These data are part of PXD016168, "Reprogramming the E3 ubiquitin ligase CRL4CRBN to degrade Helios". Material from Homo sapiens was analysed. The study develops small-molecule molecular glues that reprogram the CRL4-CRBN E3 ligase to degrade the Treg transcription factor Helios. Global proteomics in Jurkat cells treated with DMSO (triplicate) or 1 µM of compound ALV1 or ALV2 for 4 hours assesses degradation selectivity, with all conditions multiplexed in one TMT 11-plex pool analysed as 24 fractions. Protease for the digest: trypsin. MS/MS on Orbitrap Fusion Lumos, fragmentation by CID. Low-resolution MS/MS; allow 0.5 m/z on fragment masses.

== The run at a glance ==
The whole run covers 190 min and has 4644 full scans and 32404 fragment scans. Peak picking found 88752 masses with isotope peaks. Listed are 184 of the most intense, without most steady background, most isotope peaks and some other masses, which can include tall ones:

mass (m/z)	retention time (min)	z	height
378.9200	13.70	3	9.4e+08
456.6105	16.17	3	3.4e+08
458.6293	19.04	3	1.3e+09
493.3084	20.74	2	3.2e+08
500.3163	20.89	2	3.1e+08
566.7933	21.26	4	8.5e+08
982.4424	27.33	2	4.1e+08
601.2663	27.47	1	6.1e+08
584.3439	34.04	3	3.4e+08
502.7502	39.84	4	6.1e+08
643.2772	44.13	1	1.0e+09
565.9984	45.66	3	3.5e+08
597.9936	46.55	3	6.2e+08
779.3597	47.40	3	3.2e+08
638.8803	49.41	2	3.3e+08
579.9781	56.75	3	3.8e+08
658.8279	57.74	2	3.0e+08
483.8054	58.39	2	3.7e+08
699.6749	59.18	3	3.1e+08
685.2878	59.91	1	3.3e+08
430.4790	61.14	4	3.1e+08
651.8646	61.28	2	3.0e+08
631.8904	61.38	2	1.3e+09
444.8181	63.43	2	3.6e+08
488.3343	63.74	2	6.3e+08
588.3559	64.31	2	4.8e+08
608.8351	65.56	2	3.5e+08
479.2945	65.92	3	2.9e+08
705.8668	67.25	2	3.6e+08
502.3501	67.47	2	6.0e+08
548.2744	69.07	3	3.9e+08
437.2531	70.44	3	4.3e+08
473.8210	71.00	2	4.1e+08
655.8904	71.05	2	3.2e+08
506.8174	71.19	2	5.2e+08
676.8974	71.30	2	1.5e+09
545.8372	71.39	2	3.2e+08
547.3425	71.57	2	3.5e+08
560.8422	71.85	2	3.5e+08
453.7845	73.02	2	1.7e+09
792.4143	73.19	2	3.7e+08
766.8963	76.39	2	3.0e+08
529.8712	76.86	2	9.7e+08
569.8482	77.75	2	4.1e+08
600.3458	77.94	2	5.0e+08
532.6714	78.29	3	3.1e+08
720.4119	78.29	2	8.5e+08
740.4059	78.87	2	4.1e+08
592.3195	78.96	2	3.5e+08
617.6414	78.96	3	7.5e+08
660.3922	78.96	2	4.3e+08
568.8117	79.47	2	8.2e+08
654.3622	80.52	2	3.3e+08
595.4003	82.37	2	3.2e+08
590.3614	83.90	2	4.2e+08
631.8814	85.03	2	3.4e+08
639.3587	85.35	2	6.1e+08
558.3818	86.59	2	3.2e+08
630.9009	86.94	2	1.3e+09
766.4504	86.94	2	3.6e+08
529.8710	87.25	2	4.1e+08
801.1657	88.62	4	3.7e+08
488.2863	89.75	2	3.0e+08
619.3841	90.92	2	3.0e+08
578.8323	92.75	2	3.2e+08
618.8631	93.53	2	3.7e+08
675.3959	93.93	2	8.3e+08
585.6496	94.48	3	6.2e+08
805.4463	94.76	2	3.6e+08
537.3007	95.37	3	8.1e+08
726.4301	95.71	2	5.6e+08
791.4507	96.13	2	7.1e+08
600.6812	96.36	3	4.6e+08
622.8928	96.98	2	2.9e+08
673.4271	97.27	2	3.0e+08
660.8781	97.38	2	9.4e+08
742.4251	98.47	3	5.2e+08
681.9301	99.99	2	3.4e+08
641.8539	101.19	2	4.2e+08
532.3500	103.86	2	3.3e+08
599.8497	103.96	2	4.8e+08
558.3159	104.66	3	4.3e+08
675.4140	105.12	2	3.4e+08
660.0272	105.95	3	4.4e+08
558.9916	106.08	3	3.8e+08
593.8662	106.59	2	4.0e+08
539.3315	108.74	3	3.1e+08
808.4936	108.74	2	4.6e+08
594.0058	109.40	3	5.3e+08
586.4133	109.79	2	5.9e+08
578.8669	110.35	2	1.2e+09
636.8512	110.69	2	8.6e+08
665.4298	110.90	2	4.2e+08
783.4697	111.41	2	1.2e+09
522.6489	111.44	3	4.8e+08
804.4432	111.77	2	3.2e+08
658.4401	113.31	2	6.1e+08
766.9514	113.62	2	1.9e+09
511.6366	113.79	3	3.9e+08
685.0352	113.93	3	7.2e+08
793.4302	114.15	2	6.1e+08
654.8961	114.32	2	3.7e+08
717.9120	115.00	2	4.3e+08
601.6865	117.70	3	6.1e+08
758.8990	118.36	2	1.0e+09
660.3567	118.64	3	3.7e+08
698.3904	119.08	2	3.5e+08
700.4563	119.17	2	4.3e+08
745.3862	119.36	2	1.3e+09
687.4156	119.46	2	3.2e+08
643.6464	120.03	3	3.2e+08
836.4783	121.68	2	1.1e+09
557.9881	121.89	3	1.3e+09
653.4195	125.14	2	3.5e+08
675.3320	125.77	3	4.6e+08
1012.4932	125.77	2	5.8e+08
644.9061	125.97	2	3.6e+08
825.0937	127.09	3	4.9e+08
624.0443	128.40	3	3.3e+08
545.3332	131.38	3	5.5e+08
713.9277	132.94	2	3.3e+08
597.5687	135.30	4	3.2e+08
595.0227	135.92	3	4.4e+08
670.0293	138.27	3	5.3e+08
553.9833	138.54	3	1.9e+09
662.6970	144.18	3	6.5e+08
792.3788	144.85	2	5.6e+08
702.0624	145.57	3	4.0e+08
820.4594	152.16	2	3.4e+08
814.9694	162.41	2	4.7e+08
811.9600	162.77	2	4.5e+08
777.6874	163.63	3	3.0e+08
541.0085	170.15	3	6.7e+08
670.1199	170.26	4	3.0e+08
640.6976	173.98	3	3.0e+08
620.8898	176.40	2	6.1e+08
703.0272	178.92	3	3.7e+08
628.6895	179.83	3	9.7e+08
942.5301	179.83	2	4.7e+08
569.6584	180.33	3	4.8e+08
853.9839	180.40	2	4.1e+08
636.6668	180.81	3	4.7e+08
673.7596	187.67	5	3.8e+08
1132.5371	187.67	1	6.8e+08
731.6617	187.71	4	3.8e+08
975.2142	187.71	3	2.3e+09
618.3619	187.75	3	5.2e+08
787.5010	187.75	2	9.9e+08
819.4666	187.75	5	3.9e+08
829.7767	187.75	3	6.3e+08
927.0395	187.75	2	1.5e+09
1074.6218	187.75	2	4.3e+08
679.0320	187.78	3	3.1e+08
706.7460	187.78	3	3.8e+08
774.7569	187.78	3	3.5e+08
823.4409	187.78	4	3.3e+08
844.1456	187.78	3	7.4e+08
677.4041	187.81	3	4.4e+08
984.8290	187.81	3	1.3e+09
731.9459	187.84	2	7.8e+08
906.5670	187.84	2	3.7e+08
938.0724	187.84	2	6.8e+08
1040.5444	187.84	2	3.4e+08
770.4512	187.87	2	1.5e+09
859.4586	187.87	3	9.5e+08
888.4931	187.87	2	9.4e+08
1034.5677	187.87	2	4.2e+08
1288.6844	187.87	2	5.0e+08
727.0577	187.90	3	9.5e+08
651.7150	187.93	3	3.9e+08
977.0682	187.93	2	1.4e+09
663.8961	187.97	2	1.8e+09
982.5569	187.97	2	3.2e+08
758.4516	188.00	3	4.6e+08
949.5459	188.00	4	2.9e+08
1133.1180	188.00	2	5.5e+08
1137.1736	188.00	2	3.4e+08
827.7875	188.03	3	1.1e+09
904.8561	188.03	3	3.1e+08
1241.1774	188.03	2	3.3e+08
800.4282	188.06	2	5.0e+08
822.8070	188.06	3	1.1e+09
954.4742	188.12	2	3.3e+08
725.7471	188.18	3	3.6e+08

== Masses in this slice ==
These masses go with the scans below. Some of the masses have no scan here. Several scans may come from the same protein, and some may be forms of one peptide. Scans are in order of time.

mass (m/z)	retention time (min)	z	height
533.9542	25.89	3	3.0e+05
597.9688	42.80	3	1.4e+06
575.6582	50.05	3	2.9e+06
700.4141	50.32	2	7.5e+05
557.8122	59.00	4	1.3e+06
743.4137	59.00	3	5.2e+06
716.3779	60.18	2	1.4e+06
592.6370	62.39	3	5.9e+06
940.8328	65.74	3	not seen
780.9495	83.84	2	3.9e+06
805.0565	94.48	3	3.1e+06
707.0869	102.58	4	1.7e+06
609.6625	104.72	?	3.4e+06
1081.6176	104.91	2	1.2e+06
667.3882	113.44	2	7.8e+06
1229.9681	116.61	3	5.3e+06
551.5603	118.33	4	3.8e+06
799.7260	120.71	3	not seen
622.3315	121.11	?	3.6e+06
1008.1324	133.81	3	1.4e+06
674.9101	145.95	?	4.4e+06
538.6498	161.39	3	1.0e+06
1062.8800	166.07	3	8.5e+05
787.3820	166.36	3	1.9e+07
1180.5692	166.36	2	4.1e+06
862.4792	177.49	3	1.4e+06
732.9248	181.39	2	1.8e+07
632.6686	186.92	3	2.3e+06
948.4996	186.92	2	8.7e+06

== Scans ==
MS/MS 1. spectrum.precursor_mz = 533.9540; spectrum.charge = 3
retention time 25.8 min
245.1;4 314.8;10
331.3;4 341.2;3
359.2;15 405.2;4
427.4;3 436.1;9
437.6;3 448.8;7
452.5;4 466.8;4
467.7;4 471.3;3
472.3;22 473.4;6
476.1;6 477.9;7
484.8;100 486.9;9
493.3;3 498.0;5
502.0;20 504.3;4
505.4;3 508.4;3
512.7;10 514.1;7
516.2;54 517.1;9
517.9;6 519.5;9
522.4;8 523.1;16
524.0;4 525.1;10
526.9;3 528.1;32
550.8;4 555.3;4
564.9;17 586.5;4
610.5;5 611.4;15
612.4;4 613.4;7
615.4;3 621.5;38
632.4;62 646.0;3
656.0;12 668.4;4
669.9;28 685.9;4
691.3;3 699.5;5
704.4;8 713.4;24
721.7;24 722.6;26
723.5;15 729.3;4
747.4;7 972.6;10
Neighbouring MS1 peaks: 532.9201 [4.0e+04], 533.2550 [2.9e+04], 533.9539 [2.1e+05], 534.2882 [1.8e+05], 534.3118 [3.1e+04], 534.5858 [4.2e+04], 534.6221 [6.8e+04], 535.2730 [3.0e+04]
Peaks accounted for:
- b3²⁺, 314.8
- a1, 331.3
- b1, 359.2
- b5²⁺, 427.4
- y4 or b2, 472.3
- b6²⁺, 484.8
- y8²⁺, 486.9
- p-H2O³⁺, 528.1
- y9²⁺ or b7²⁺, 564.9
- b3-H2O, 610.5
- b3-NH3, 611.4
- b3-NH3 iso1, 612.4
- y10²⁺, 621.5
- y5, 632.4
- b9²⁺, 669.9
- b10²⁺, 713.4
- y6-H2O, 729.3
- y6, 747.4
- y8, 972.6
Suggested sequence: (tmt)-EIRPQDC(cam)PISR (confidence 0.99)
Source protein: tRNA (cytidine(32)/guanosine(34)-2'-O)-methyltransferase (FTSJ1, Q9UET6)

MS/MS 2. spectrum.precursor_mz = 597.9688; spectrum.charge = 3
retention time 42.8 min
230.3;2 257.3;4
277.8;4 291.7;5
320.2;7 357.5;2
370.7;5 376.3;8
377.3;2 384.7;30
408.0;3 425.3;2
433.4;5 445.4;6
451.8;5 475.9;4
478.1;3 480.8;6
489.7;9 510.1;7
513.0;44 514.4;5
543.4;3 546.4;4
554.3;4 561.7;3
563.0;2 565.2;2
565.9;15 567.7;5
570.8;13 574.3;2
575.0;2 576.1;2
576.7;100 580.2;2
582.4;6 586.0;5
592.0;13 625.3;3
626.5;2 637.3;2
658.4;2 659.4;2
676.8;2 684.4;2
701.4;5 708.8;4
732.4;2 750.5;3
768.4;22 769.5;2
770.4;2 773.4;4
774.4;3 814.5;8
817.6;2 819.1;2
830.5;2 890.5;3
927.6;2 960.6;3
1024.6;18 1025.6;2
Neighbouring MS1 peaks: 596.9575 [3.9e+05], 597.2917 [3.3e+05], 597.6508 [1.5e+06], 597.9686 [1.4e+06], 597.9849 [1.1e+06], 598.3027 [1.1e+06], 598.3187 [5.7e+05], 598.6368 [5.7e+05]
Peaks accounted for:
- b3²⁺, 291.7
- b4²⁺, 320.2
- b5²⁺, 384.7
- y3, 425.3
- b6²⁺, 433.4
- b2, 445.4
- b7²⁺, 489.7
- y8²⁺, 513.0
- b8²⁺, 546.4
- y4, 554.3
- b3, 582.4
- p-H2O³⁺, 592.0
- y5, 701.4
- b5-H2O, 750.5
- b5, 768.4
- b5 iso1, 769.5
- y6, 814.5
- y7, 927.6
- b7-H2O, 960.6
- y8, 1024.6
- y8 iso1, 1025.6
Suggested sequence: (tmt)-SQHGEPLLM(ox)EYSR (confidence 0.99)
Source protein: Galactose-1-phosphate uridylyltransferase (GALT, P07902)

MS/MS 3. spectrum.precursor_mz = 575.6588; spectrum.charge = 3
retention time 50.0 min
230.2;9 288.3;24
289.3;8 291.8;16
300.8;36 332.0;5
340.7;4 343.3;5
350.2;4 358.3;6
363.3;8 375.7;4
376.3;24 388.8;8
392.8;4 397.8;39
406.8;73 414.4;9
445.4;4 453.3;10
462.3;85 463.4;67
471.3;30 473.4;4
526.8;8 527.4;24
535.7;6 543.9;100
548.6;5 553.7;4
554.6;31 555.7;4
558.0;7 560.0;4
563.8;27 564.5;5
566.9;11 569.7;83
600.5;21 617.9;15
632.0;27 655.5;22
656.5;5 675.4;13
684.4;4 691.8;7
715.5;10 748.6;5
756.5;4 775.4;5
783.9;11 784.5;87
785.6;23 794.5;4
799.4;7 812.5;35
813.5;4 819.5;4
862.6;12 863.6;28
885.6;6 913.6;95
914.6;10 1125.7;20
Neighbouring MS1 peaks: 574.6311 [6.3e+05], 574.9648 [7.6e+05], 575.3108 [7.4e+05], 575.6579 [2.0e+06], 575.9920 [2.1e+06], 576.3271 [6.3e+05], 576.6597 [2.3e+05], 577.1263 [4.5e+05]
Peaks accounted for:
- y3²⁺, 300.8
- b1, 343.3
- y1, 376.3
- b5²⁺, 392.8
- y5²⁺, 406.8
- b2, 414.4
- y2-H2O, 445.4
- y2, 463.4
- y6²⁺, 471.3
- b3, 527.4
- y7²⁺, 535.7
- b8-H2O²⁺, 554.6
- b8²⁺, 563.8
- p-H2O³⁺, 569.7
- y3, 600.5
- b9²⁺, 632.0
- b4, 655.5
- b10²⁺, 675.4
- y4, 715.5
- b5, 784.5
- b5 iso1, 785.6
- y5-H2O, 794.5
- y5, 812.5
- y5 iso1, 813.5
- b6, 913.6
- b6 iso1, 914.6
- b8, 1125.7
Suggested sequence: (tmt)-LALQEEPDHSK(tmt) (confidence 0.99)
Source protein: Kinetochore-associated protein 1 (KNTC1, P50748)

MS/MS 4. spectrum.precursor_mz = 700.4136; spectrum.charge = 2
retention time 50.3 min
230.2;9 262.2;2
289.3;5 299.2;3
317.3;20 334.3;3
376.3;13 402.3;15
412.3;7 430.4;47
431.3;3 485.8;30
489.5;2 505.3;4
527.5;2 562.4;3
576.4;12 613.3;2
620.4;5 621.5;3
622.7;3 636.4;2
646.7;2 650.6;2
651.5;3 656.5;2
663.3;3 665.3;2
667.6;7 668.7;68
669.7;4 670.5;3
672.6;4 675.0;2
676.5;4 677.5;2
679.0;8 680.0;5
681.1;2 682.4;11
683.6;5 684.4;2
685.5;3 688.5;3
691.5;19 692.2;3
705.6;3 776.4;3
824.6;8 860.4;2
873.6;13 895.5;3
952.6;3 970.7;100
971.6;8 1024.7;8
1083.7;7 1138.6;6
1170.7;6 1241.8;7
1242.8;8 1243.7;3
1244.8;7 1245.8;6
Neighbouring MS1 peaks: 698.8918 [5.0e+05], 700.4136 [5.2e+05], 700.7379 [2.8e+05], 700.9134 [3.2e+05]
Peaks accounted for:
- a1, 289.3
- b1, 317.3
- y1, 376.3
- a2, 402.3
- b2-H2O, 412.3
- b2, 430.4
- b2 iso1, 431.3
- y7²⁺, 485.8
- y2, 505.3
- b3, 527.5
- y3, 576.4
- y4-NH3, 688.5
- p-H2O²⁺, 691.5
- y4, 705.6
- b6, 824.6
- y6, 873.6
- b7, 895.5
- y7-H2O, 952.6
- y7, 970.7
- y7 iso1, 971.6
- b8, 1024.7
- y8, 1083.7
Suggested sequence: (tmt)-SLPPAEAEK(tmt) (confidence 0.99)
Source protein: Kinetochore-associated protein 1 (KNTC1, P50748)

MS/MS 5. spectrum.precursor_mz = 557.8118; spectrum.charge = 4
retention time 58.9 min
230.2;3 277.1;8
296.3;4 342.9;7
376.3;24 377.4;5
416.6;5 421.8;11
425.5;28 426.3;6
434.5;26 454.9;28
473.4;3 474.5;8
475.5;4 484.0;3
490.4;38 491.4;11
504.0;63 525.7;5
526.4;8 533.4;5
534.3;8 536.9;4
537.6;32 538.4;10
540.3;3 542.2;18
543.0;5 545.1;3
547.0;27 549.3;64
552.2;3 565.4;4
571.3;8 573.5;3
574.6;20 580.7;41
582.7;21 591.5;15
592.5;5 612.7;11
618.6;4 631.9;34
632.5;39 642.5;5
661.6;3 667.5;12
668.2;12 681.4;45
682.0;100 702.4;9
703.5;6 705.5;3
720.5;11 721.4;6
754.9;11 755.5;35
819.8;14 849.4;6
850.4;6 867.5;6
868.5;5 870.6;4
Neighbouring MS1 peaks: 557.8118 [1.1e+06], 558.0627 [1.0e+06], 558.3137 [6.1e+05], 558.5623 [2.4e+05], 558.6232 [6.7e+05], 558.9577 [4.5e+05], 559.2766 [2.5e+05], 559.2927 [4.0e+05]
Peaks accounted for:
- y1, 376.3
- y1 iso1, 377.4
- y5²⁺, 434.5
- y2-NH3, 473.4
- y6²⁺, 484.0
- y2, 490.4
- y2 iso1, 491.4
- y7²⁺, 533.4
- b6²⁺, 582.7
- y3, 591.5
- y3 iso1, 592.5
- b7²⁺, 631.9
- b8²⁺, 681.4
- y4-H2O, 702.4
- y4, 720.5
- y4 iso1, 721.4
- b9²⁺, 754.9
- b10²⁺, 819.8
- y5, 867.5
Suggested sequence: (tmt)-K(tmt)TETMNVVM(ox)ETNK(tmt) (confidence 0.99)
Source protein: Nucleoprotein TPR (TPR, P12270)

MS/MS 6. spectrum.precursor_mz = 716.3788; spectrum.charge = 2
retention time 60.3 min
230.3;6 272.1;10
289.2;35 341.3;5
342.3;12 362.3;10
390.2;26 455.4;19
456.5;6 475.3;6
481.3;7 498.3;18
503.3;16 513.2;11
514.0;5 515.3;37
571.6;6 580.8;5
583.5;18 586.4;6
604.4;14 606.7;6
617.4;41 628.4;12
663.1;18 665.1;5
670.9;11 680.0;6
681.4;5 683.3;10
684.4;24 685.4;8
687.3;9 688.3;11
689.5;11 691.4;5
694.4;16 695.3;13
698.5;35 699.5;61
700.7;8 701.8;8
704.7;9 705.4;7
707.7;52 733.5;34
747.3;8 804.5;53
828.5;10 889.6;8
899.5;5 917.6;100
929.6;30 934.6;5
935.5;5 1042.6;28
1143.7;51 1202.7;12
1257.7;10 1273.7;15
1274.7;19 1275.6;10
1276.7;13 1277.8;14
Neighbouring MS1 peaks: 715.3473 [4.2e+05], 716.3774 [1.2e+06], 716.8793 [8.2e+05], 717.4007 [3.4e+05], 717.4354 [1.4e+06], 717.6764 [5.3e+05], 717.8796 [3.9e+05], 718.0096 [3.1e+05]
Peaks accounted for:
- y2-NH3, 272.1
- y2, 289.2
- y6-H2O²⁺, 341.3
- a1, 362.3
- b1, 390.2
- a2, 475.3
- y4-NH3, 498.3
- b2, 503.3
- y4, 515.3
- b3-H2O, 586.4
- b3, 604.4
- y5, 628.4
- y6-H2O, 681.4
- y6, 699.5
- y6 iso1, 700.7
- a4, 705.4
- p-H2O²⁺, 707.7
- b4, 733.5
- b5, 804.5
- y7, 828.5
- a6, 889.6
- b6-H2O, 899.5
- b6, 917.6
- y8, 929.6
- y9, 1042.6
- b8, 1143.7
- b9, 1257.7
Suggested sequence: (tmt)-C(cam)LTEALPENR (confidence 0.99)
Source protein: Kinetochore-associated protein 1 (KNTC1, P50748)

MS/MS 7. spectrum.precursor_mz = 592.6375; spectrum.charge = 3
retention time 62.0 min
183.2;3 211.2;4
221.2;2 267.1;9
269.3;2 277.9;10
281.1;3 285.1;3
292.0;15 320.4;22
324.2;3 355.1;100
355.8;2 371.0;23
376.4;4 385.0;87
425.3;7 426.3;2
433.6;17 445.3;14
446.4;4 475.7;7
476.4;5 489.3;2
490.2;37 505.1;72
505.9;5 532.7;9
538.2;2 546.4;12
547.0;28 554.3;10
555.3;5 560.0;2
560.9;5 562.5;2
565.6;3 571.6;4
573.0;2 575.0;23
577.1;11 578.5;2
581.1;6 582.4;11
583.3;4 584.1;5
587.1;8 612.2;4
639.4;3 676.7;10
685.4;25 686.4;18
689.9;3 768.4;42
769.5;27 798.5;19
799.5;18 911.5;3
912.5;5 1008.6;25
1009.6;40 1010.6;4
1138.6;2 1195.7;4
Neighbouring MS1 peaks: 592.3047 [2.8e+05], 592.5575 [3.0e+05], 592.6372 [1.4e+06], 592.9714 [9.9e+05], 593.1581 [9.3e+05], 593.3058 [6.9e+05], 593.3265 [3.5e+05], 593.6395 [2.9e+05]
Relative to scan 2, the neutral mass is about 15.99 Da lighter. Shared peaks include scan 2's b4²⁺, b5, b5²⁺, b6²⁺, b7²⁺, b8²⁺, y3 and y4. Shifted by that mass, divided by the ion's charge: that scan's y5 to 685.4, y6 to 798.5, y7 to 911.5, y8 to 1008.6, y8²⁺ to 505.1.
Peaks accounted for:
- y4²⁺, 277.9
- b3²⁺, 292.0
- b4²⁺, 320.4
- b5²⁺, 385.0
- y3, 425.3
- y3 iso1, 426.3
- b6²⁺, 433.6
- b2, 445.3
- b2 iso1, 446.4
- b7²⁺, 490.2
- y8²⁺, 505.1
- b8²⁺, 546.4
- y4, 554.3
- y4 iso1, 555.3
- b3, 582.4
- b3 iso1, 583.3
- p-H2O³⁺, 587.1
- b4, 639.4
- b10²⁺, 676.7
- y5, 685.4
- b5, 768.4
- b5 iso1, 769.5
- y6, 798.5
- y7, 911.5
- y8, 1008.6
Suggested sequence: (tmt)-SQHGEPLLMEYSR (confidence 0.99)
Source protein: Galactose-1-phosphate uridylyltransferase (GALT, P07902)

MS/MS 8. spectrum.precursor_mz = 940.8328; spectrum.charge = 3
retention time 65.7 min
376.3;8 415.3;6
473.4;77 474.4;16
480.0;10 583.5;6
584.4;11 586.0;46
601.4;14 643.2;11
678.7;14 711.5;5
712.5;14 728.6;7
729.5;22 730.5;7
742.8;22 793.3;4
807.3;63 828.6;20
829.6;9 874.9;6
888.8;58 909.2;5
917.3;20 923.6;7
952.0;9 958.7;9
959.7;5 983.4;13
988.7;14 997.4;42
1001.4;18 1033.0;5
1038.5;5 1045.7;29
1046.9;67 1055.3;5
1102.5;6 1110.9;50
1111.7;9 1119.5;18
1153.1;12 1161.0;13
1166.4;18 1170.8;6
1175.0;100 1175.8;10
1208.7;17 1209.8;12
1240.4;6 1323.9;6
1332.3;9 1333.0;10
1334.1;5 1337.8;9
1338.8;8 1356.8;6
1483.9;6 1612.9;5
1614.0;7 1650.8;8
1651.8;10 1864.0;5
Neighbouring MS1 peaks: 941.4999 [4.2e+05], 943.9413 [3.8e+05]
Peaks accounted for:
- y1, 376.3
- y2, 473.4
- y2 iso1, 474.4
- b4²⁺, 480.0
- y3-H2O, 583.5
- y3-NH3, 584.4
- b6²⁺, 586.0
- y3, 601.4
- b7²⁺, 643.2
- b8²⁺, 678.7
- y4-H2O, 711.5
- y4-NH3, 712.5
- y4, 729.5
- y4 iso1, 730.5
- b9²⁺, 742.8
- b10²⁺, 807.3
- y5, 828.6
- b11²⁺, 888.8
- b12²⁺, 917.3
- b4, 958.7
- b4 iso1, 959.7
- y6, 988.7
- b13²⁺, 997.4
- y7, 1045.7
- b14²⁺, 1046.9
- b15²⁺, 1110.9
- b6, 1170.8
- b16²⁺, 1175.0
- y8, 1208.7
- y8 iso1, 1209.8
- y9, 1337.8
- b9, 1483.9
- b10, 1612.9
- y12, 1650.8
- y12 iso1, 1651.8
Suggested sequence: (tmt)-IK(tmt)EEPDNAQEYGC(cam)VQQPK(tmt) (confidence 0.99)
Source protein: Zinc finger MYM-type protein 6 (ZMYM6, O95789)

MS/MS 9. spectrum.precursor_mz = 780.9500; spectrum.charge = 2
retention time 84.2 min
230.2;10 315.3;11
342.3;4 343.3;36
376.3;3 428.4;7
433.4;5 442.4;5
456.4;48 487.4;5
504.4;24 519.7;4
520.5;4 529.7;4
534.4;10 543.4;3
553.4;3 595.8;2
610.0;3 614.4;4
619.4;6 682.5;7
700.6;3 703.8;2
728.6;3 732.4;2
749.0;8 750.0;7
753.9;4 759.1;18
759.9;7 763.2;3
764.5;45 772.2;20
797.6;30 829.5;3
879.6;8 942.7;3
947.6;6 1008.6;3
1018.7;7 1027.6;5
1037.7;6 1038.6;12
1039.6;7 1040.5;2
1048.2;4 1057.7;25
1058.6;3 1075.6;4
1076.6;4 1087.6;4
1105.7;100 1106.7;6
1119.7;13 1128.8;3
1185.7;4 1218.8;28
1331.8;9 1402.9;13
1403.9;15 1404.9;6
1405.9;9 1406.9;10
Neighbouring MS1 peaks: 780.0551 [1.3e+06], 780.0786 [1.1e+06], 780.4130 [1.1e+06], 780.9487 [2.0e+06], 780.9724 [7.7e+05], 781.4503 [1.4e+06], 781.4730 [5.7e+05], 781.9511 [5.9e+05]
Peaks accounted for:
- a1, 315.3
- b1, 343.3
- y1, 376.3
- a2, 428.4
- y2, 433.4
- b2, 456.4
- y3, 534.4
- y9²⁺, 610.0
- b4, 682.5
- y5, 764.5
- p-H2O²⁺, 772.2
- b5, 797.6
- y6, 879.6
- y7, 1008.6
- b7, 1027.6
- y8-H2O, 1087.6
- y8, 1105.7
- y8 iso1, 1106.7
- b8, 1128.8
- b9, 1185.7
- y9, 1218.8
Suggested sequence: (tmt)-LLPEDTETGK(tmt) (confidence 0.99)
Source protein: E3 ubiquitin-protein ligase RNF169 (RNF169, Q8NCN4)

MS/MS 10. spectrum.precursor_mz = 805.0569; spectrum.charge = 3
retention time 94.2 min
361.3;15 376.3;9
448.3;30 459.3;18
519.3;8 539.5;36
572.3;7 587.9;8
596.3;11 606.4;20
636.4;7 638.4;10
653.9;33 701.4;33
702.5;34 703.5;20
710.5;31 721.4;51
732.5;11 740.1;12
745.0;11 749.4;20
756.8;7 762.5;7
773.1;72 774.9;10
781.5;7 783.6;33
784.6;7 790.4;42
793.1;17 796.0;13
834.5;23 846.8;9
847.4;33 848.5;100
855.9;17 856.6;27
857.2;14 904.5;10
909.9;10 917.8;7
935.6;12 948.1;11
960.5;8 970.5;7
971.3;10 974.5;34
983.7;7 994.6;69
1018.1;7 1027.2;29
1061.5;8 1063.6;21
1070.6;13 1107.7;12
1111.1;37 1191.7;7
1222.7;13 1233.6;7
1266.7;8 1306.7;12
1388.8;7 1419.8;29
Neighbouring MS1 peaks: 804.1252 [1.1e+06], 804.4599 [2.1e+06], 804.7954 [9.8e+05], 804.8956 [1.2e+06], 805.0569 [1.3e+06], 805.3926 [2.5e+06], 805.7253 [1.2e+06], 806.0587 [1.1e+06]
Peaks accounted for:
- y3, 361.3
- y4, 448.3
- y5, 519.3
- b9²⁺, 596.3
- y6, 606.4
- b4, 636.4
- b10²⁺, 653.9
- b11-H2O²⁺, 701.4
- b11²⁺, 710.5
- y7, 721.4
- y13²⁺, 740.1
- b5, 749.4
- b12-H2O²⁺, 781.5
- y14²⁺, 783.6
- b12²⁺, 790.4
- y8, 834.5
- b6, 848.5
- b14²⁺, 904.5
- b7, 935.6
- b15²⁺, 948.1
- b16-H2O²⁺, 974.5
- b16²⁺, 983.7
- y9, 994.6
- b17-H2O²⁺, 1018.1
- b17²⁺, 1027.2
- b18-H2O²⁺, 1061.5
- b8, 1063.6
- b18²⁺, 1070.6
- y10, 1107.7
- b19-H2O²⁺, 1111.1
- b9, 1191.7
- y11, 1222.7
- b10, 1306.7
- b11, 1419.8
Suggested sequence: (tmt)-M(ox)GSDLVSQQDIC(cam)IDSASSVR (confidence 0.99)
Source protein: Caspase activity and apoptosis inhibitor 1 (CAAP1, Q9H8G2)

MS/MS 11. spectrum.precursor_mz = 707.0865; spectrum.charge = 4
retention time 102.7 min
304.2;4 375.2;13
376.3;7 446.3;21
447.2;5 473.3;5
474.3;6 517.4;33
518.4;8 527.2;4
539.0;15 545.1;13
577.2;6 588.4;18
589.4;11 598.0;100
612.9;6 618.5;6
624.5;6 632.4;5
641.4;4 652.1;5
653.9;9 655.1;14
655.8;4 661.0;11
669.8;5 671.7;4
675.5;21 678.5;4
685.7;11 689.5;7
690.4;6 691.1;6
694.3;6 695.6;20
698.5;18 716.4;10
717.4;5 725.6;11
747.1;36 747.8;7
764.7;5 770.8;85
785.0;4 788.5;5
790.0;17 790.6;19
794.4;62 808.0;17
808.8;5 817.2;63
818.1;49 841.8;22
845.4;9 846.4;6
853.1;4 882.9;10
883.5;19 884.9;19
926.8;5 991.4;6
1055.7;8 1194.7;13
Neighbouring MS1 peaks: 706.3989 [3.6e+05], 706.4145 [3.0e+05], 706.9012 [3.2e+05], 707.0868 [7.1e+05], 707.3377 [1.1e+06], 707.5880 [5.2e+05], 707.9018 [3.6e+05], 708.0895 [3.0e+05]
Peaks accounted for:
- y2, 304.2
- y3, 375.2
- y4, 446.3
- y4 iso1, 447.2
- y5, 517.4
- y5 iso1, 518.4
- y6, 588.4
- y11²⁺, 624.5
- y7, 716.4
- y7 iso1, 717.4
- b10²⁺, 725.6
- b16³⁺, 747.1
- b17³⁺, 770.8
- b11²⁺, 790.0
- b18³⁺, 794.4
- b20³⁺, 841.8
- y8, 845.4
- y8 iso1, 846.4
- y15²⁺, 853.1
- b12²⁺, 882.9
- b15²⁺, 1055.7
Suggested sequence: (tmt)-VFHHNAWDNVEWSEEQAAAAER (confidence 0.99)
Source protein: tRNA N(3)-cytidine methyltransferase METTL2A (METTL2A, Q96IZ6) (or a close relative)

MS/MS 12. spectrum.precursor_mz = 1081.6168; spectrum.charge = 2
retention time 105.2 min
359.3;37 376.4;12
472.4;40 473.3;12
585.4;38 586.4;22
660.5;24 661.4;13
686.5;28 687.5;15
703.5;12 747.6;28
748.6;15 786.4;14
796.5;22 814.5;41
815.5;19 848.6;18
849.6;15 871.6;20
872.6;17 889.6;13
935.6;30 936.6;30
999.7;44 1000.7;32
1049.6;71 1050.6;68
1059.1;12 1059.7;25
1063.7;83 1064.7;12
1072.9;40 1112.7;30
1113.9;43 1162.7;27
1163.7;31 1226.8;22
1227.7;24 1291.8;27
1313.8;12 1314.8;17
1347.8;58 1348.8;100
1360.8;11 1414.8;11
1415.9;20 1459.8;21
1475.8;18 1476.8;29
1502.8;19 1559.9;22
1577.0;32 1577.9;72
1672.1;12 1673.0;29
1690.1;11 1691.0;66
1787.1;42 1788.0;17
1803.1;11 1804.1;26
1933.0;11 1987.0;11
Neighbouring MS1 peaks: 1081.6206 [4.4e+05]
Peaks accounted for:
- b1, 359.3
- y1, 376.4
- b2, 472.4
- b3, 585.4
- y4, 660.5
- y4 iso1, 661.4
- b4, 686.5
- b4 iso1, 687.5
- y5, 747.6
- y5 iso1, 748.6
- b5-H2O, 796.5
- b5, 814.5
- b5 iso1, 815.5
- y6, 848.6
- b6, 871.6
- y7, 935.6
- b7, 999.7
- b7 iso1, 1000.7
- y8, 1049.6
- b8, 1112.7
- y9, 1162.7
- b9, 1226.8
- b10, 1313.8
- y11, 1347.8
- b11, 1414.8
- y12, 1475.8
- y13-NH3, 1559.9
- y13, 1577.0
- b14, 1672.1
- y14-NH3, 1673.0
- y14, 1690.1
- y15, 1803.1
Suggested sequence: (tmt)-EILTQGQINSTSGLNK(tmt) picked at isotope +1 (confidence 0.80); else (tmt)-EILTQGQIN(deam)STSGLNK(tmt) (confidence 0.15)
The 1 Da shift has two readings: isotope or deamidation.
Source protein: Lysine-specific demethylase 9 (RSBN1, Q5VWQ0)

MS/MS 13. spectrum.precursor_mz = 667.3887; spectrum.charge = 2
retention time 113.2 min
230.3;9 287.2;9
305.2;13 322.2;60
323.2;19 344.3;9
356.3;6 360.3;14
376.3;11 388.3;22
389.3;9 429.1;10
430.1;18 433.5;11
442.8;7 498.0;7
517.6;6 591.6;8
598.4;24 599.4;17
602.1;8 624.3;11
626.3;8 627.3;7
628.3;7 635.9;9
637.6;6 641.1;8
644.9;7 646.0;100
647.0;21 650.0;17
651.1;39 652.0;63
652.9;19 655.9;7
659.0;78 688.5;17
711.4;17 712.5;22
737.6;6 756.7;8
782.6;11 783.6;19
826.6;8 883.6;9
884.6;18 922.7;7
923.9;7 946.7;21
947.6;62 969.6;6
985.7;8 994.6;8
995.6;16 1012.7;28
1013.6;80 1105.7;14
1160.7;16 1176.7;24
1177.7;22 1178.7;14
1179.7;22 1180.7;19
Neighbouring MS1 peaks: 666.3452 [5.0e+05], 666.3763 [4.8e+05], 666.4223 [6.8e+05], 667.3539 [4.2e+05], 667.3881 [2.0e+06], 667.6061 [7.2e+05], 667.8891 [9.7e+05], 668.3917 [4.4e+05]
Peaks accounted for:
- b1, 287.2
- y2-NH3, 305.2
- y2, 322.2
- a2, 360.3
- b2, 388.3
- b4, 598.4
- b5, 711.4
- b6, 782.6
- b7, 883.6
- y8, 946.7
- b8-H2O, 994.6
- b8, 1012.7
Suggested sequence: (tmt)-GTPLLATEFR (confidence 0.99)
Source protein: 5' exonuclease Apollo (DCLRE1B, Q9H816)

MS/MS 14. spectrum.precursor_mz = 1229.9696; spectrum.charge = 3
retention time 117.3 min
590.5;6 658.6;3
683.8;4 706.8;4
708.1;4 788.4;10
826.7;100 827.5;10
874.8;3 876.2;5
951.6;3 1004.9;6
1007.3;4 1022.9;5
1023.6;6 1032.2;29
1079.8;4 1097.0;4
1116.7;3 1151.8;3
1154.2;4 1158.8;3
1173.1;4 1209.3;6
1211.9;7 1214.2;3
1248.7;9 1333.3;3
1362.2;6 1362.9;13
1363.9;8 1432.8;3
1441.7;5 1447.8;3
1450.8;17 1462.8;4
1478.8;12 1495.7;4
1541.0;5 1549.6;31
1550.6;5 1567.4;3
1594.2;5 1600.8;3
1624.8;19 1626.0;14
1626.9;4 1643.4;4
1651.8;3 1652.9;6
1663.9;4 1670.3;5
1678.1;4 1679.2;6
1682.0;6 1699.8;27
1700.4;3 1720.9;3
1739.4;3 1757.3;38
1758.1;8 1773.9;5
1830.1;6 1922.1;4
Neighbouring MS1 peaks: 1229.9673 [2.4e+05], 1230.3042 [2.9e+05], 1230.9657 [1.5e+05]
Peaks accounted for: none made
Suggested sequence: not identified

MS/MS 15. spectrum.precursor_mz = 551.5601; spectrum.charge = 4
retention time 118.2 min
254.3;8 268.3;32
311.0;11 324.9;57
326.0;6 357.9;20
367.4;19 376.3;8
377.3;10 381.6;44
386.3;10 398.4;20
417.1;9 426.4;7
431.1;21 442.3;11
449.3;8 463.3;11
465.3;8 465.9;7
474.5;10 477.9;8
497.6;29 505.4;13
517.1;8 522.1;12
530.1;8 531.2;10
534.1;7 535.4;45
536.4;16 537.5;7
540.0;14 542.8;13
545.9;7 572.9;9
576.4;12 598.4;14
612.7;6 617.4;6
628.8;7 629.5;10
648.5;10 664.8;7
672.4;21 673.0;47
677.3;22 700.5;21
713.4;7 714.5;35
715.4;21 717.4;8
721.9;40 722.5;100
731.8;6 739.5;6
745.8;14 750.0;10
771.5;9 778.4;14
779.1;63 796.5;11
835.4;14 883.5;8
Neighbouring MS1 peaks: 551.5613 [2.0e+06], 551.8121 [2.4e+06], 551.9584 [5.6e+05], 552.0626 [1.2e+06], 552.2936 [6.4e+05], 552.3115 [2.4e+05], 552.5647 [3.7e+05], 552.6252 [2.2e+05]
Peaks accounted for:
- b3²⁺, 268.3
- b4²⁺, 324.9
- y6²⁺, 357.9
- b5²⁺, 381.6
- b2, 398.4
- y3, 417.1
- y7²⁺, 426.4
- b6²⁺, 431.1
- b7²⁺, 474.5
- b11³⁺, 497.6
- b8-H2O²⁺, 522.1
- b8²⁺, 531.2
- b3, 535.4
- b3 iso1, 536.4
- b9²⁺, 612.7
- y5, 617.4
- b4, 648.5
- y11²⁺, 672.4
- b10²⁺ or b16³⁺, 677.3
- y6, 714.5
- y12²⁺, 721.9
- b11²⁺, 745.8
- y13²⁺, 778.4
- y14²⁺, 835.4
Suggested sequence: (tmt)-PAHLIVSLYEHPSINQR (confidence 0.99)
Source protein: Kinetochore-associated protein 1 (KNTC1, P50748)

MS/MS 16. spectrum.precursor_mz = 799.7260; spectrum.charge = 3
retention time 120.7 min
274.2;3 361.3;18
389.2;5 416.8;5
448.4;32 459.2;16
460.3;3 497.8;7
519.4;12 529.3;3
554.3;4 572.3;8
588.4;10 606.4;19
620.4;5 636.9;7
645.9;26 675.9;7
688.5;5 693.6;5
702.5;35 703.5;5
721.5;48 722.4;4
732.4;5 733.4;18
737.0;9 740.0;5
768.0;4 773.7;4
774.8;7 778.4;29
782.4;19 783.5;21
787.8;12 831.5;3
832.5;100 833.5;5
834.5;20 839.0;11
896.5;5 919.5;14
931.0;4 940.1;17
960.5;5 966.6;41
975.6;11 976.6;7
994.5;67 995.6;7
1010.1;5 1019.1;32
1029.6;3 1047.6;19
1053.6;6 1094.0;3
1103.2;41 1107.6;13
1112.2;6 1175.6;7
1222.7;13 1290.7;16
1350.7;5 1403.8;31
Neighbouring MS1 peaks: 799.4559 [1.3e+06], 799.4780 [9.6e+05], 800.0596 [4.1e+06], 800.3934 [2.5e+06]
Relative to scan 10, this peptide measures about 15.99 Da lighter. The peaks in common include scan 10's y6, y7, y8, y9, y10, y11, y13²⁺ and y14²⁺. Moved by the same mass: scan 10's b4 to 620.4, b5 to 733.4, b6 to 832.5, b7 to 919.5, b8 to 1047.6.
Peaks accounted for:
- y2, 274.2
- y3 or b1, 361.3
- y4, 448.4
- y9²⁺, 497.8
- y5, 519.4
- y10²⁺, 554.3
- y6-H2O or b9²⁺, 588.4
- y6, 606.4
- b4, 620.4
- b10-H2O²⁺, 636.9
- b10²⁺, 645.9
- y12²⁺, 675.9
- b11-H2O²⁺, 693.6
- b11²⁺, 702.5
- y7, 721.5
- y7 iso1, 722.4
- b5, 733.4
- y13²⁺, 740.0
- b12²⁺, 782.4
- y14²⁺, 783.5
- b6, 832.5
- b6 iso1, 833.5
- y8, 834.5
- b13²⁺, 839.0
- b14²⁺, 896.5
- b7, 919.5
- b15-H2O²⁺, 931.0
- b15²⁺, 940.1
- b16-H2O²⁺, 966.6
- b16²⁺, 975.6
- y9, 994.5
- y9 iso1, 995.6
- y19²⁺ or b17²⁺, 1019.1
- b8-H2O, 1029.6
- b8, 1047.6
- b18-H2O²⁺, 1053.6
- b19-H2O²⁺, 1103.2
- y10, 1107.6
- b19²⁺, 1112.2
- b9, 1175.6
- y11, 1222.7
- b10, 1290.7
- y12, 1350.7
- b11, 1403.8
Suggested sequence: (tmt)-MGSDLVSQQDIC(cam)IDSASSVR (confidence 0.99)
Source protein: Caspase activity and apoptosis inhibitor 1 (CAAP1, Q9H8G2)

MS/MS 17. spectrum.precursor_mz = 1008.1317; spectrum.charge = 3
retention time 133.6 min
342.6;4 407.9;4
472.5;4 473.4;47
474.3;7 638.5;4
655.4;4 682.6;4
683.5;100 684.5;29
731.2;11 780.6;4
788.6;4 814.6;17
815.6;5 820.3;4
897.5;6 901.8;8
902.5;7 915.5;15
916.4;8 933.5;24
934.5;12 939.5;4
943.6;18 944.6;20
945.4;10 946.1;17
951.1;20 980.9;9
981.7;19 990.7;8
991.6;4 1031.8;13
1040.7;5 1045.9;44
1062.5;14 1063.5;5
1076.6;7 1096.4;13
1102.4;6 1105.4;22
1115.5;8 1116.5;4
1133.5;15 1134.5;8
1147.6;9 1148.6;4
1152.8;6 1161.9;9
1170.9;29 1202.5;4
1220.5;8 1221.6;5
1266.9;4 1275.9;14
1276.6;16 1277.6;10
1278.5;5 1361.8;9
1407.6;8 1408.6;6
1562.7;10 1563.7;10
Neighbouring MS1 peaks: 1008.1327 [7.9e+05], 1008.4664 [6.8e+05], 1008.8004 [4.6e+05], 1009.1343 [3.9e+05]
Peaks accounted for:
- y5²⁺, 407.9
- y6²⁺, 472.5
- y2, 473.4
- y2 iso1, 474.3
- y4, 683.5
- y4 iso1, 684.5
- y11²⁺, 731.2
- y12²⁺, 780.6
- y5, 814.6
- y5 iso1, 815.6
- b7, 820.3
- b8-H2O, 915.5
- b8-H2O iso1, 916.4
- b8, 933.5
- b8 iso1, 934.5
- y6, 943.6
- y16²⁺, 980.9
- b19²⁺, 1040.7
- y17²⁺, 1045.9
- b9, 1062.5
- b9 iso1, 1063.5
- y18²⁺, 1102.4
- b10-H2O, 1115.5
- b10-H2O iso1, 1116.5
- b10, 1133.5
- b10 iso1, 1134.5
- y19²⁺, 1152.8
- b21²⁺, 1170.9
- b11-H2O, 1202.5
- b11, 1220.5
- b11 iso1, 1221.6
- b23²⁺, 1275.9
- b14, 1562.7
- b14 iso1, 1563.7
Suggested sequence: EEEEDSTIEASDQVSDDTVEMPLPK(tmt) (confidence 0.99)
Source protein: Nucleoprotein TPR (TPR, P12270)

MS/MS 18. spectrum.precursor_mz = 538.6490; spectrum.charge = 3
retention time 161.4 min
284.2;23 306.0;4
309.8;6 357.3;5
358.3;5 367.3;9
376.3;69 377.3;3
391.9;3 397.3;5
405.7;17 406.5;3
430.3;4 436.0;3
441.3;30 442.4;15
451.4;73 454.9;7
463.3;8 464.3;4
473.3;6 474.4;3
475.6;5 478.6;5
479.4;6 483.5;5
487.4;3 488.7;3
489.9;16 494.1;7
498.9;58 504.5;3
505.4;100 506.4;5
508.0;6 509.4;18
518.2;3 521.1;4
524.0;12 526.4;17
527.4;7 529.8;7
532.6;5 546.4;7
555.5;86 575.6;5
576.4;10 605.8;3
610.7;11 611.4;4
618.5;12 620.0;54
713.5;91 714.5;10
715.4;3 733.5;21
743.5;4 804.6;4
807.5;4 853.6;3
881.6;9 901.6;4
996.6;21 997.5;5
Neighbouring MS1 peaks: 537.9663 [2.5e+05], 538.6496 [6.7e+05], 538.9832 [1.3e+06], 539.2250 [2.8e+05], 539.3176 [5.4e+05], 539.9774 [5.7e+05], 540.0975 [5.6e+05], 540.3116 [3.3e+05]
Peaks accounted for:
- y3²⁺, 309.8
- y4²⁺, 367.3
- y1, 376.3
- y1 iso1, 377.3
- b5²⁺, 405.7
- b2, 430.3
- b6²⁺, 441.3
- y6²⁺, 451.4
- y2-H2O, 487.4
- b7-H2O²⁺, 489.9
- b7²⁺, 498.9
- y2, 505.4
- y2 iso1, 506.4
- b3-H2O, 509.4
- b8²⁺, 555.5
- y3, 618.5
- b9²⁺, 620.0
- b4, 713.5
- b4 iso1, 714.5
- y4, 733.5
- y5, 804.6
- b6, 881.6
- y6, 901.6
- b7, 996.6
- b7 iso1, 997.5
Suggested sequence: (tmt)-LSPWPADLEK(tmt) (confidence 0.99)
Source protein: 5' exonuclease Apollo (DCLRE1B, Q9H816)

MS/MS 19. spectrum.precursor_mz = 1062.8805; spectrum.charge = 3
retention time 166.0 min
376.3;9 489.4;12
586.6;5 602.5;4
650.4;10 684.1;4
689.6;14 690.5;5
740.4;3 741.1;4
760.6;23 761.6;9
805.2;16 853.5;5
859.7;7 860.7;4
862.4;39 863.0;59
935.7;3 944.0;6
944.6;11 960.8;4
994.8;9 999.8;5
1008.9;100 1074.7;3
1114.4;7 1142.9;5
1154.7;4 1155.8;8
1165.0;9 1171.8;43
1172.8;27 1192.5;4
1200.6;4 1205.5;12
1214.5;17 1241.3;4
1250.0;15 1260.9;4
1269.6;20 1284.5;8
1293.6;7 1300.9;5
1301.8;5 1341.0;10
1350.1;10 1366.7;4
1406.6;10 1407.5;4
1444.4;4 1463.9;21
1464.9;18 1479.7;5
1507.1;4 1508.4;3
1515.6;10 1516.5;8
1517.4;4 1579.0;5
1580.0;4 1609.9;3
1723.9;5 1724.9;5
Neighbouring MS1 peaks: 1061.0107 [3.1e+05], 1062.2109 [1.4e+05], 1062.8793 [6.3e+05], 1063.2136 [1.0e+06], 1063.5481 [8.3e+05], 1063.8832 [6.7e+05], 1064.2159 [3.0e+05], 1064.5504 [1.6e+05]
Peaks accounted for:
- y1, 376.3
- y2, 489.4
- y9²⁺, 586.6
- y3, 602.5
- b4, 650.4
- b10²⁺, 684.1
- y4, 689.6
- y4 iso1, 690.5
- b11²⁺, 740.4
- y5, 760.6
- y5 iso1, 761.6
- b12²⁺, 805.2
- b13-H2O²⁺, 853.5
- y6, 859.7
- y6 iso1, 860.7
- b13²⁺, 862.4
- b14²⁺, 944.0
- y7, 960.8
- b15²⁺, 1008.9
- y8, 1074.7
- y9-NH3, 1154.7
- b18-H2O²⁺, 1155.8
- b18²⁺, 1165.0
- y9, 1171.8
- y9 iso1, 1172.8
- b19-H2O²⁺ or b19-NH3²⁺, 1205.5
- b19²⁺, 1214.5
- b20²⁺, 1250.0
- y20²⁺, 1269.6
- y10, 1300.9
- y10 iso1, 1301.8
- b22-H2O²⁺ or b22-NH3²⁺, 1341.0
- b22²⁺, 1350.1
- b10, 1366.7
- b23²⁺, 1406.6
- y11, 1463.9
- y11 iso1, 1464.9
- b11, 1479.7
- y12, 1579.0
- y12 iso1, 1580.0
- b13, 1723.9
- b13 iso1, 1724.9
Suggested sequence: (tmt)-AAYDREESTNLEDYEPNTVASLLK(tmt) (confidence 0.99)
Source protein: RalA-binding protein 1 (RALBP1, Q15311)

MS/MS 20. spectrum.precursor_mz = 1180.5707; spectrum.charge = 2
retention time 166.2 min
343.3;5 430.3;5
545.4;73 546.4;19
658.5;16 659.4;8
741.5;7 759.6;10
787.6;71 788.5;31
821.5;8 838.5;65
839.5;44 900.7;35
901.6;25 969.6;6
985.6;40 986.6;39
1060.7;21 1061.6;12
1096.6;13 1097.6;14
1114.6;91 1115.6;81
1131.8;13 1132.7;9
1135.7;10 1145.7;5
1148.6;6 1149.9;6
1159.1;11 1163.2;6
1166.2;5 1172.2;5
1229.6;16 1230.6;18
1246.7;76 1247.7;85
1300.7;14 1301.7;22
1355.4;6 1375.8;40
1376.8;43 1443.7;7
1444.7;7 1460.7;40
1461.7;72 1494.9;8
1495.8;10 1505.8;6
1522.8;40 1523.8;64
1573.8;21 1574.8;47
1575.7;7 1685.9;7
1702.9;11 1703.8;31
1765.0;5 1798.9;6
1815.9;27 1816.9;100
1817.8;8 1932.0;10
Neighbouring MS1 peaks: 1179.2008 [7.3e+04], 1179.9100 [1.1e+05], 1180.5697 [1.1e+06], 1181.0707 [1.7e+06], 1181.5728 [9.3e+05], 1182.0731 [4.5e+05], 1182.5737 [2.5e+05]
Peaks accounted for:
- b1, 343.3
- b2, 430.3
- b3, 545.4
- b3 iso1, 546.4
- b4, 658.5
- b4 iso1, 659.4
- y7, 741.5
- a5, 759.6
- b5, 787.6
- b5 iso1, 788.5
- y8-NH3, 821.5
- y8, 838.5
- y8 iso1, 839.5
- b6, 900.7
- b6 iso1, 901.6
- y9, 985.6
- b7, 1060.7
- b7 iso1, 1061.6
- y10-H2O, 1096.6
- y10-NH3, 1097.6
- y10, 1114.6
- b8, 1131.8
- b8 iso1, 1132.7
- y11, 1229.6
- b9, 1246.7
- y12, 1300.7
- b10, 1375.8
- b10 iso1, 1376.8
- y13-NH3, 1443.7
- y13-NH3 iso1, 1444.7
- y13, 1460.7
- a11, 1494.9
- b11-NH3, 1505.8
- b11, 1522.8
- y14, 1573.8
- y15-NH3, 1685.9
- y15, 1702.9
- y16-NH3, 1798.9
- y16, 1815.9
Suggested sequence: (tmt)-ISDLEIC(cam)ADEFPGSSATYR (confidence 0.99)
Source protein: tRNA N(3)-cytidine methyltransferase METTL2A (METTL2A, Q96IZ6) (or a close relative)

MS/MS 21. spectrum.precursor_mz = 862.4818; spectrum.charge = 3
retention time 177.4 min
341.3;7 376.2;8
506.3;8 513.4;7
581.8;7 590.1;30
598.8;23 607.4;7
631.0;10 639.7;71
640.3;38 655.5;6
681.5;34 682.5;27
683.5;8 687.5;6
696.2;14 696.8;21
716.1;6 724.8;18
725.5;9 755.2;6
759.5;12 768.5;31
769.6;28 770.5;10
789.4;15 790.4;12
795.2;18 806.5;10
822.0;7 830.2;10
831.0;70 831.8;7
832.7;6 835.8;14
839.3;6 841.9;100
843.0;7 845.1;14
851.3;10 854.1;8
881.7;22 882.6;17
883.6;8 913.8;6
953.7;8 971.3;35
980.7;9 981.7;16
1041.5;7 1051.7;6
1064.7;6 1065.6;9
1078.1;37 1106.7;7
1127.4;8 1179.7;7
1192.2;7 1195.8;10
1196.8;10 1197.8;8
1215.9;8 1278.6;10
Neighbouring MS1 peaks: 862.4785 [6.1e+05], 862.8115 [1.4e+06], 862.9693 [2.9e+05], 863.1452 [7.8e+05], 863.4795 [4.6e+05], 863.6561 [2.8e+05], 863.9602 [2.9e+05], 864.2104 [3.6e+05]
Peaks accounted for:
- y4²⁺, 341.3
- y1, 376.2
- b2, 506.3
- y2, 513.4
- y10²⁺, 598.8
- b9²⁺, 639.7
- y4, 681.5
- b11²⁺, 724.8
- y5, 768.5
- b5, 789.4
- y6, 881.7
- y7, 980.7
- y8, 1051.7
- b7, 1064.7
- y10, 1195.8
Suggested sequence: (tmt)-EM(ox)PSVFQNVLGSAVLSPAHK(tmt) (confidence 0.99)
Source protein: Zinc finger protein 217 (ZNF217, O75362)

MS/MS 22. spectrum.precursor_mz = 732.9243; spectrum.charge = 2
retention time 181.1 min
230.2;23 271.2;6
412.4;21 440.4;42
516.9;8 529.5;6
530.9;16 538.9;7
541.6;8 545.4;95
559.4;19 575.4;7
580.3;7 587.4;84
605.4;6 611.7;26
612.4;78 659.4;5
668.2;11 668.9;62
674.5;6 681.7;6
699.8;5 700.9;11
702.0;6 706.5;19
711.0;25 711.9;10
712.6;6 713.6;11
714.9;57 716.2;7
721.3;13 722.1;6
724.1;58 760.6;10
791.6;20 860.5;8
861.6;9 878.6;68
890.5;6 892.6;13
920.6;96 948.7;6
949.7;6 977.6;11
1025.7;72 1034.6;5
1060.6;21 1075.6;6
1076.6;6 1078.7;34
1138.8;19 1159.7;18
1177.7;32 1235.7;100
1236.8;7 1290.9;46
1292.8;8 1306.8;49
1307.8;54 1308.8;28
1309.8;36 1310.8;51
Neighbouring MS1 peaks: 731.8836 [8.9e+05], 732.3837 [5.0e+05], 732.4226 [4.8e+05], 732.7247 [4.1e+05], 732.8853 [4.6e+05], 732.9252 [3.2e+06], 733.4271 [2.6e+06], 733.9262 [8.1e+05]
Peaks accounted for:
- y2-NH3, 271.2
- a2, 412.4
- b2, 440.4
- y5, 545.4
- a3, 559.4
- b3, 587.4
- y6, 674.5
- a4, 706.5
- p-H2O²⁺, 724.1
- b5, 791.6
- y8-H2O, 860.5
- y8-NH3, 861.6
- y8, 878.6
- a6, 892.6
- b6, 920.6
- a7, 949.7
- b7, 977.6
- y9, 1025.7
- b8-H2O, 1060.6
- b8, 1078.7
- y10, 1138.8
- b9-H2O, 1159.7
- b9, 1177.7
- b10, 1290.9
Suggested sequence: (tmt)-PLFFGEGTVLR (confidence 0.99)
Source protein: Cytosolic purine 5'-nucleotidase (NT5C2, P49902)

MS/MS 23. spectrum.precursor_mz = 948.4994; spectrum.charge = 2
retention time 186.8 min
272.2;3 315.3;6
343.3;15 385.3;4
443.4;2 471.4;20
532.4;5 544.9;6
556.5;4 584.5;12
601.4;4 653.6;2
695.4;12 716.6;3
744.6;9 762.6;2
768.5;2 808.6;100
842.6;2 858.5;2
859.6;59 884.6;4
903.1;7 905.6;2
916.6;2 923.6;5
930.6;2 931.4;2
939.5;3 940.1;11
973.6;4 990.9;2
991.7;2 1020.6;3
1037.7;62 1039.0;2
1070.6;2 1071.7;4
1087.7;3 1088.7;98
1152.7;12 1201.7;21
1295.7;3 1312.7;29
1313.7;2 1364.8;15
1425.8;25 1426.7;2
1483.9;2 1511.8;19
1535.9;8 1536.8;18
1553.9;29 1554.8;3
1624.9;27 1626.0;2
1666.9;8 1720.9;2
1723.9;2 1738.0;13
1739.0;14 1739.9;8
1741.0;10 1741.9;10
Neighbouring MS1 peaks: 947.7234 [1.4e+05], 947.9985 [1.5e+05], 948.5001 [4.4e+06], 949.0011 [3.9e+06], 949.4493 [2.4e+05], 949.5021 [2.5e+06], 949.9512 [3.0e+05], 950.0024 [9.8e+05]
Peaks accounted for:
- y2, 272.2
- a1, 315.3
- b1, 343.3
- y3, 385.3
- a2, 443.4
- b2, 471.4
- y4, 532.4
- a3, 556.5
- b3, 584.5
- y5, 695.4
- a4, 716.6
- b4, 744.6
- y12-H2O²⁺, 768.5
- y6, 808.6
- b5-NH3, 842.6
- b5, 859.6
- y7-H2O, 905.6
- y7, 923.6
- p-H2O²⁺, 939.5
- b6, 973.6
- y8-NH3, 1020.6
- y8, 1037.7
- b7-H2O, 1070.6
- b7-NH3, 1071.7
- b7, 1088.7
- y9, 1152.7
- b8, 1201.7
- y10-NH3, 1295.7
- y10, 1312.7
- y10 iso1, 1313.7
- b9, 1364.8
- y11, 1425.8
- y11 iso1, 1426.7
- b10, 1511.8
- y12-H2O, 1535.9
- y12-NH3, 1536.8
- y12, 1553.9
- y12 iso1, 1554.8
- b11, 1624.9
- b11 iso1, 1626.0
Suggested sequence: (tmt)-IQLC(cam)DNDIYFIPR (confidence 0.99)
Source protein: Lysine-specific demethylase 9 (RSBN1, Q5VWQ0)

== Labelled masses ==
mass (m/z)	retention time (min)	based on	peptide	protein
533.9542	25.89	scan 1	(tmt)-EIRPQDC(cam)PISR	FTSJ1
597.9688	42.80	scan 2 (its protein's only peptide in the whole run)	(tmt)-SQHGEPLLM(ox)EYSR	GALT (rests on one peptide)
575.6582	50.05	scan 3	(tmt)-LALQEEPDHSK(tmt)	KNTC1
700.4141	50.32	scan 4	(tmt)-SLPPAEAEK(tmt)	KNTC1
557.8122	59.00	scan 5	(tmt)-K(tmt)TETMNVVM(ox)ETNK(tmt)	TPR
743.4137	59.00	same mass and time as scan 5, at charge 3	(tmt)-K(tmt)TETMNVVM(ox)ETNK(tmt)	TPR
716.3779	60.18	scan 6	(tmt)-C(cam)LTEALPENR	KNTC1
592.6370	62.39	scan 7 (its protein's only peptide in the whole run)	(tmt)-SQHGEPLLMEYSR	GALT (rests on one peptide)
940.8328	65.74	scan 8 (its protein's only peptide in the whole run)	(tmt)-IK(tmt)EEPDNAQEYGC(cam)VQQPK(tmt)	ZMYM6 (rests on one peptide)
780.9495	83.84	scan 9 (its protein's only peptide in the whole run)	(tmt)-LLPEDTETGK(tmt)	RNF169 (rests on one peptide)
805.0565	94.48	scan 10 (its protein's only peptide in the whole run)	(tmt)-M(ox)GSDLVSQQDIC(cam)IDSASSVR	CAAP1 (rests on one peptide)
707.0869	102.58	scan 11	(tmt)-VFHHNAWDNVEWSEEQAAAAER	METTL2A (or a close relative)
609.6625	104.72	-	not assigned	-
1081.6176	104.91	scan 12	(tmt)-EILTQGQINSTSGLNK(tmt) picked at isotope +1 (uncertain)	RSBN1
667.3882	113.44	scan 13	(tmt)-GTPLLATEFR	DCLRE1B
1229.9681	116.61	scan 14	not assigned	-
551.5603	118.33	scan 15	(tmt)-PAHLIVSLYEHPSINQR	KNTC1
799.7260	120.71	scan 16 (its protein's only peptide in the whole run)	(tmt)-MGSDLVSQQDIC(cam)IDSASSVR	CAAP1 (rests on one peptide)
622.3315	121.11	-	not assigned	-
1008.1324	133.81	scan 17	EEEEDSTIEASDQVSDDTVEMPLPK(tmt)	TPR
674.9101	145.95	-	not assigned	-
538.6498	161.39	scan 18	(tmt)-LSPWPADLEK(tmt)	DCLRE1B
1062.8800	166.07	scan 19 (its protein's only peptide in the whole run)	(tmt)-AAYDREESTNLEDYEPNTVASLLK(tmt)	RALBP1 (rests on one peptide)
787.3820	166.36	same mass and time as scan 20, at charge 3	(tmt)-ISDLEIC(cam)ADEFPGSSATYR	METTL2A (or a close relative)
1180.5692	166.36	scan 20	(tmt)-ISDLEIC(cam)ADEFPGSSATYR	METTL2A (or a close relative)
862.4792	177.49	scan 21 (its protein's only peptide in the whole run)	(tmt)-EM(ox)PSVFQNVLGSAVLSPAHK(tmt)	ZNF217 (rests on one peptide)
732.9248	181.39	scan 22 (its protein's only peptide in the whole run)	(tmt)-PLFFGEGTVLR	NT5C2 (rests on one peptide)
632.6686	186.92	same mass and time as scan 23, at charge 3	(tmt)-IQLC(cam)DNDIYFIPR	RSBN1
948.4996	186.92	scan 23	(tmt)-IQLC(cam)DNDIYFIPR	RSBN1

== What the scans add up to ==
- Scans 3, 4, 6 and 15: 4 peptides of Kinetochore-associated protein 1 (KNTC1, P50748). These scans cover residues 390-399, 917-925, 936-946 and 1769-1785 of its 2209 residues.
- Scans 5 and 17: 2 peptides of Nucleoprotein TPR (TPR, P12270). These scans cover residues 1265-1277 and 1833-1857 of its 2363 residues.
- Scans 11 and 20: 2 peptides of tRNA N(3)-cytidine methyltransferase METTL2A (METTL2A, Q96IZ6). These scans cover residues 31-52 and 165-183 of its 378 residues. Each could also come from a close relative.
- Scans 12 and 23: 2 peptides of Lysine-specific demethylase 9 (RSBN1, Q5VWQ0). These scans cover residues 291-306 and 668-680 of its 802 residues.
- Scans 13 and 18: 2 peptides of 5' exonuclease Apollo (DCLRE1B, Q9H816). These scans cover residues 378-387 and 489-498 of its 532 residues.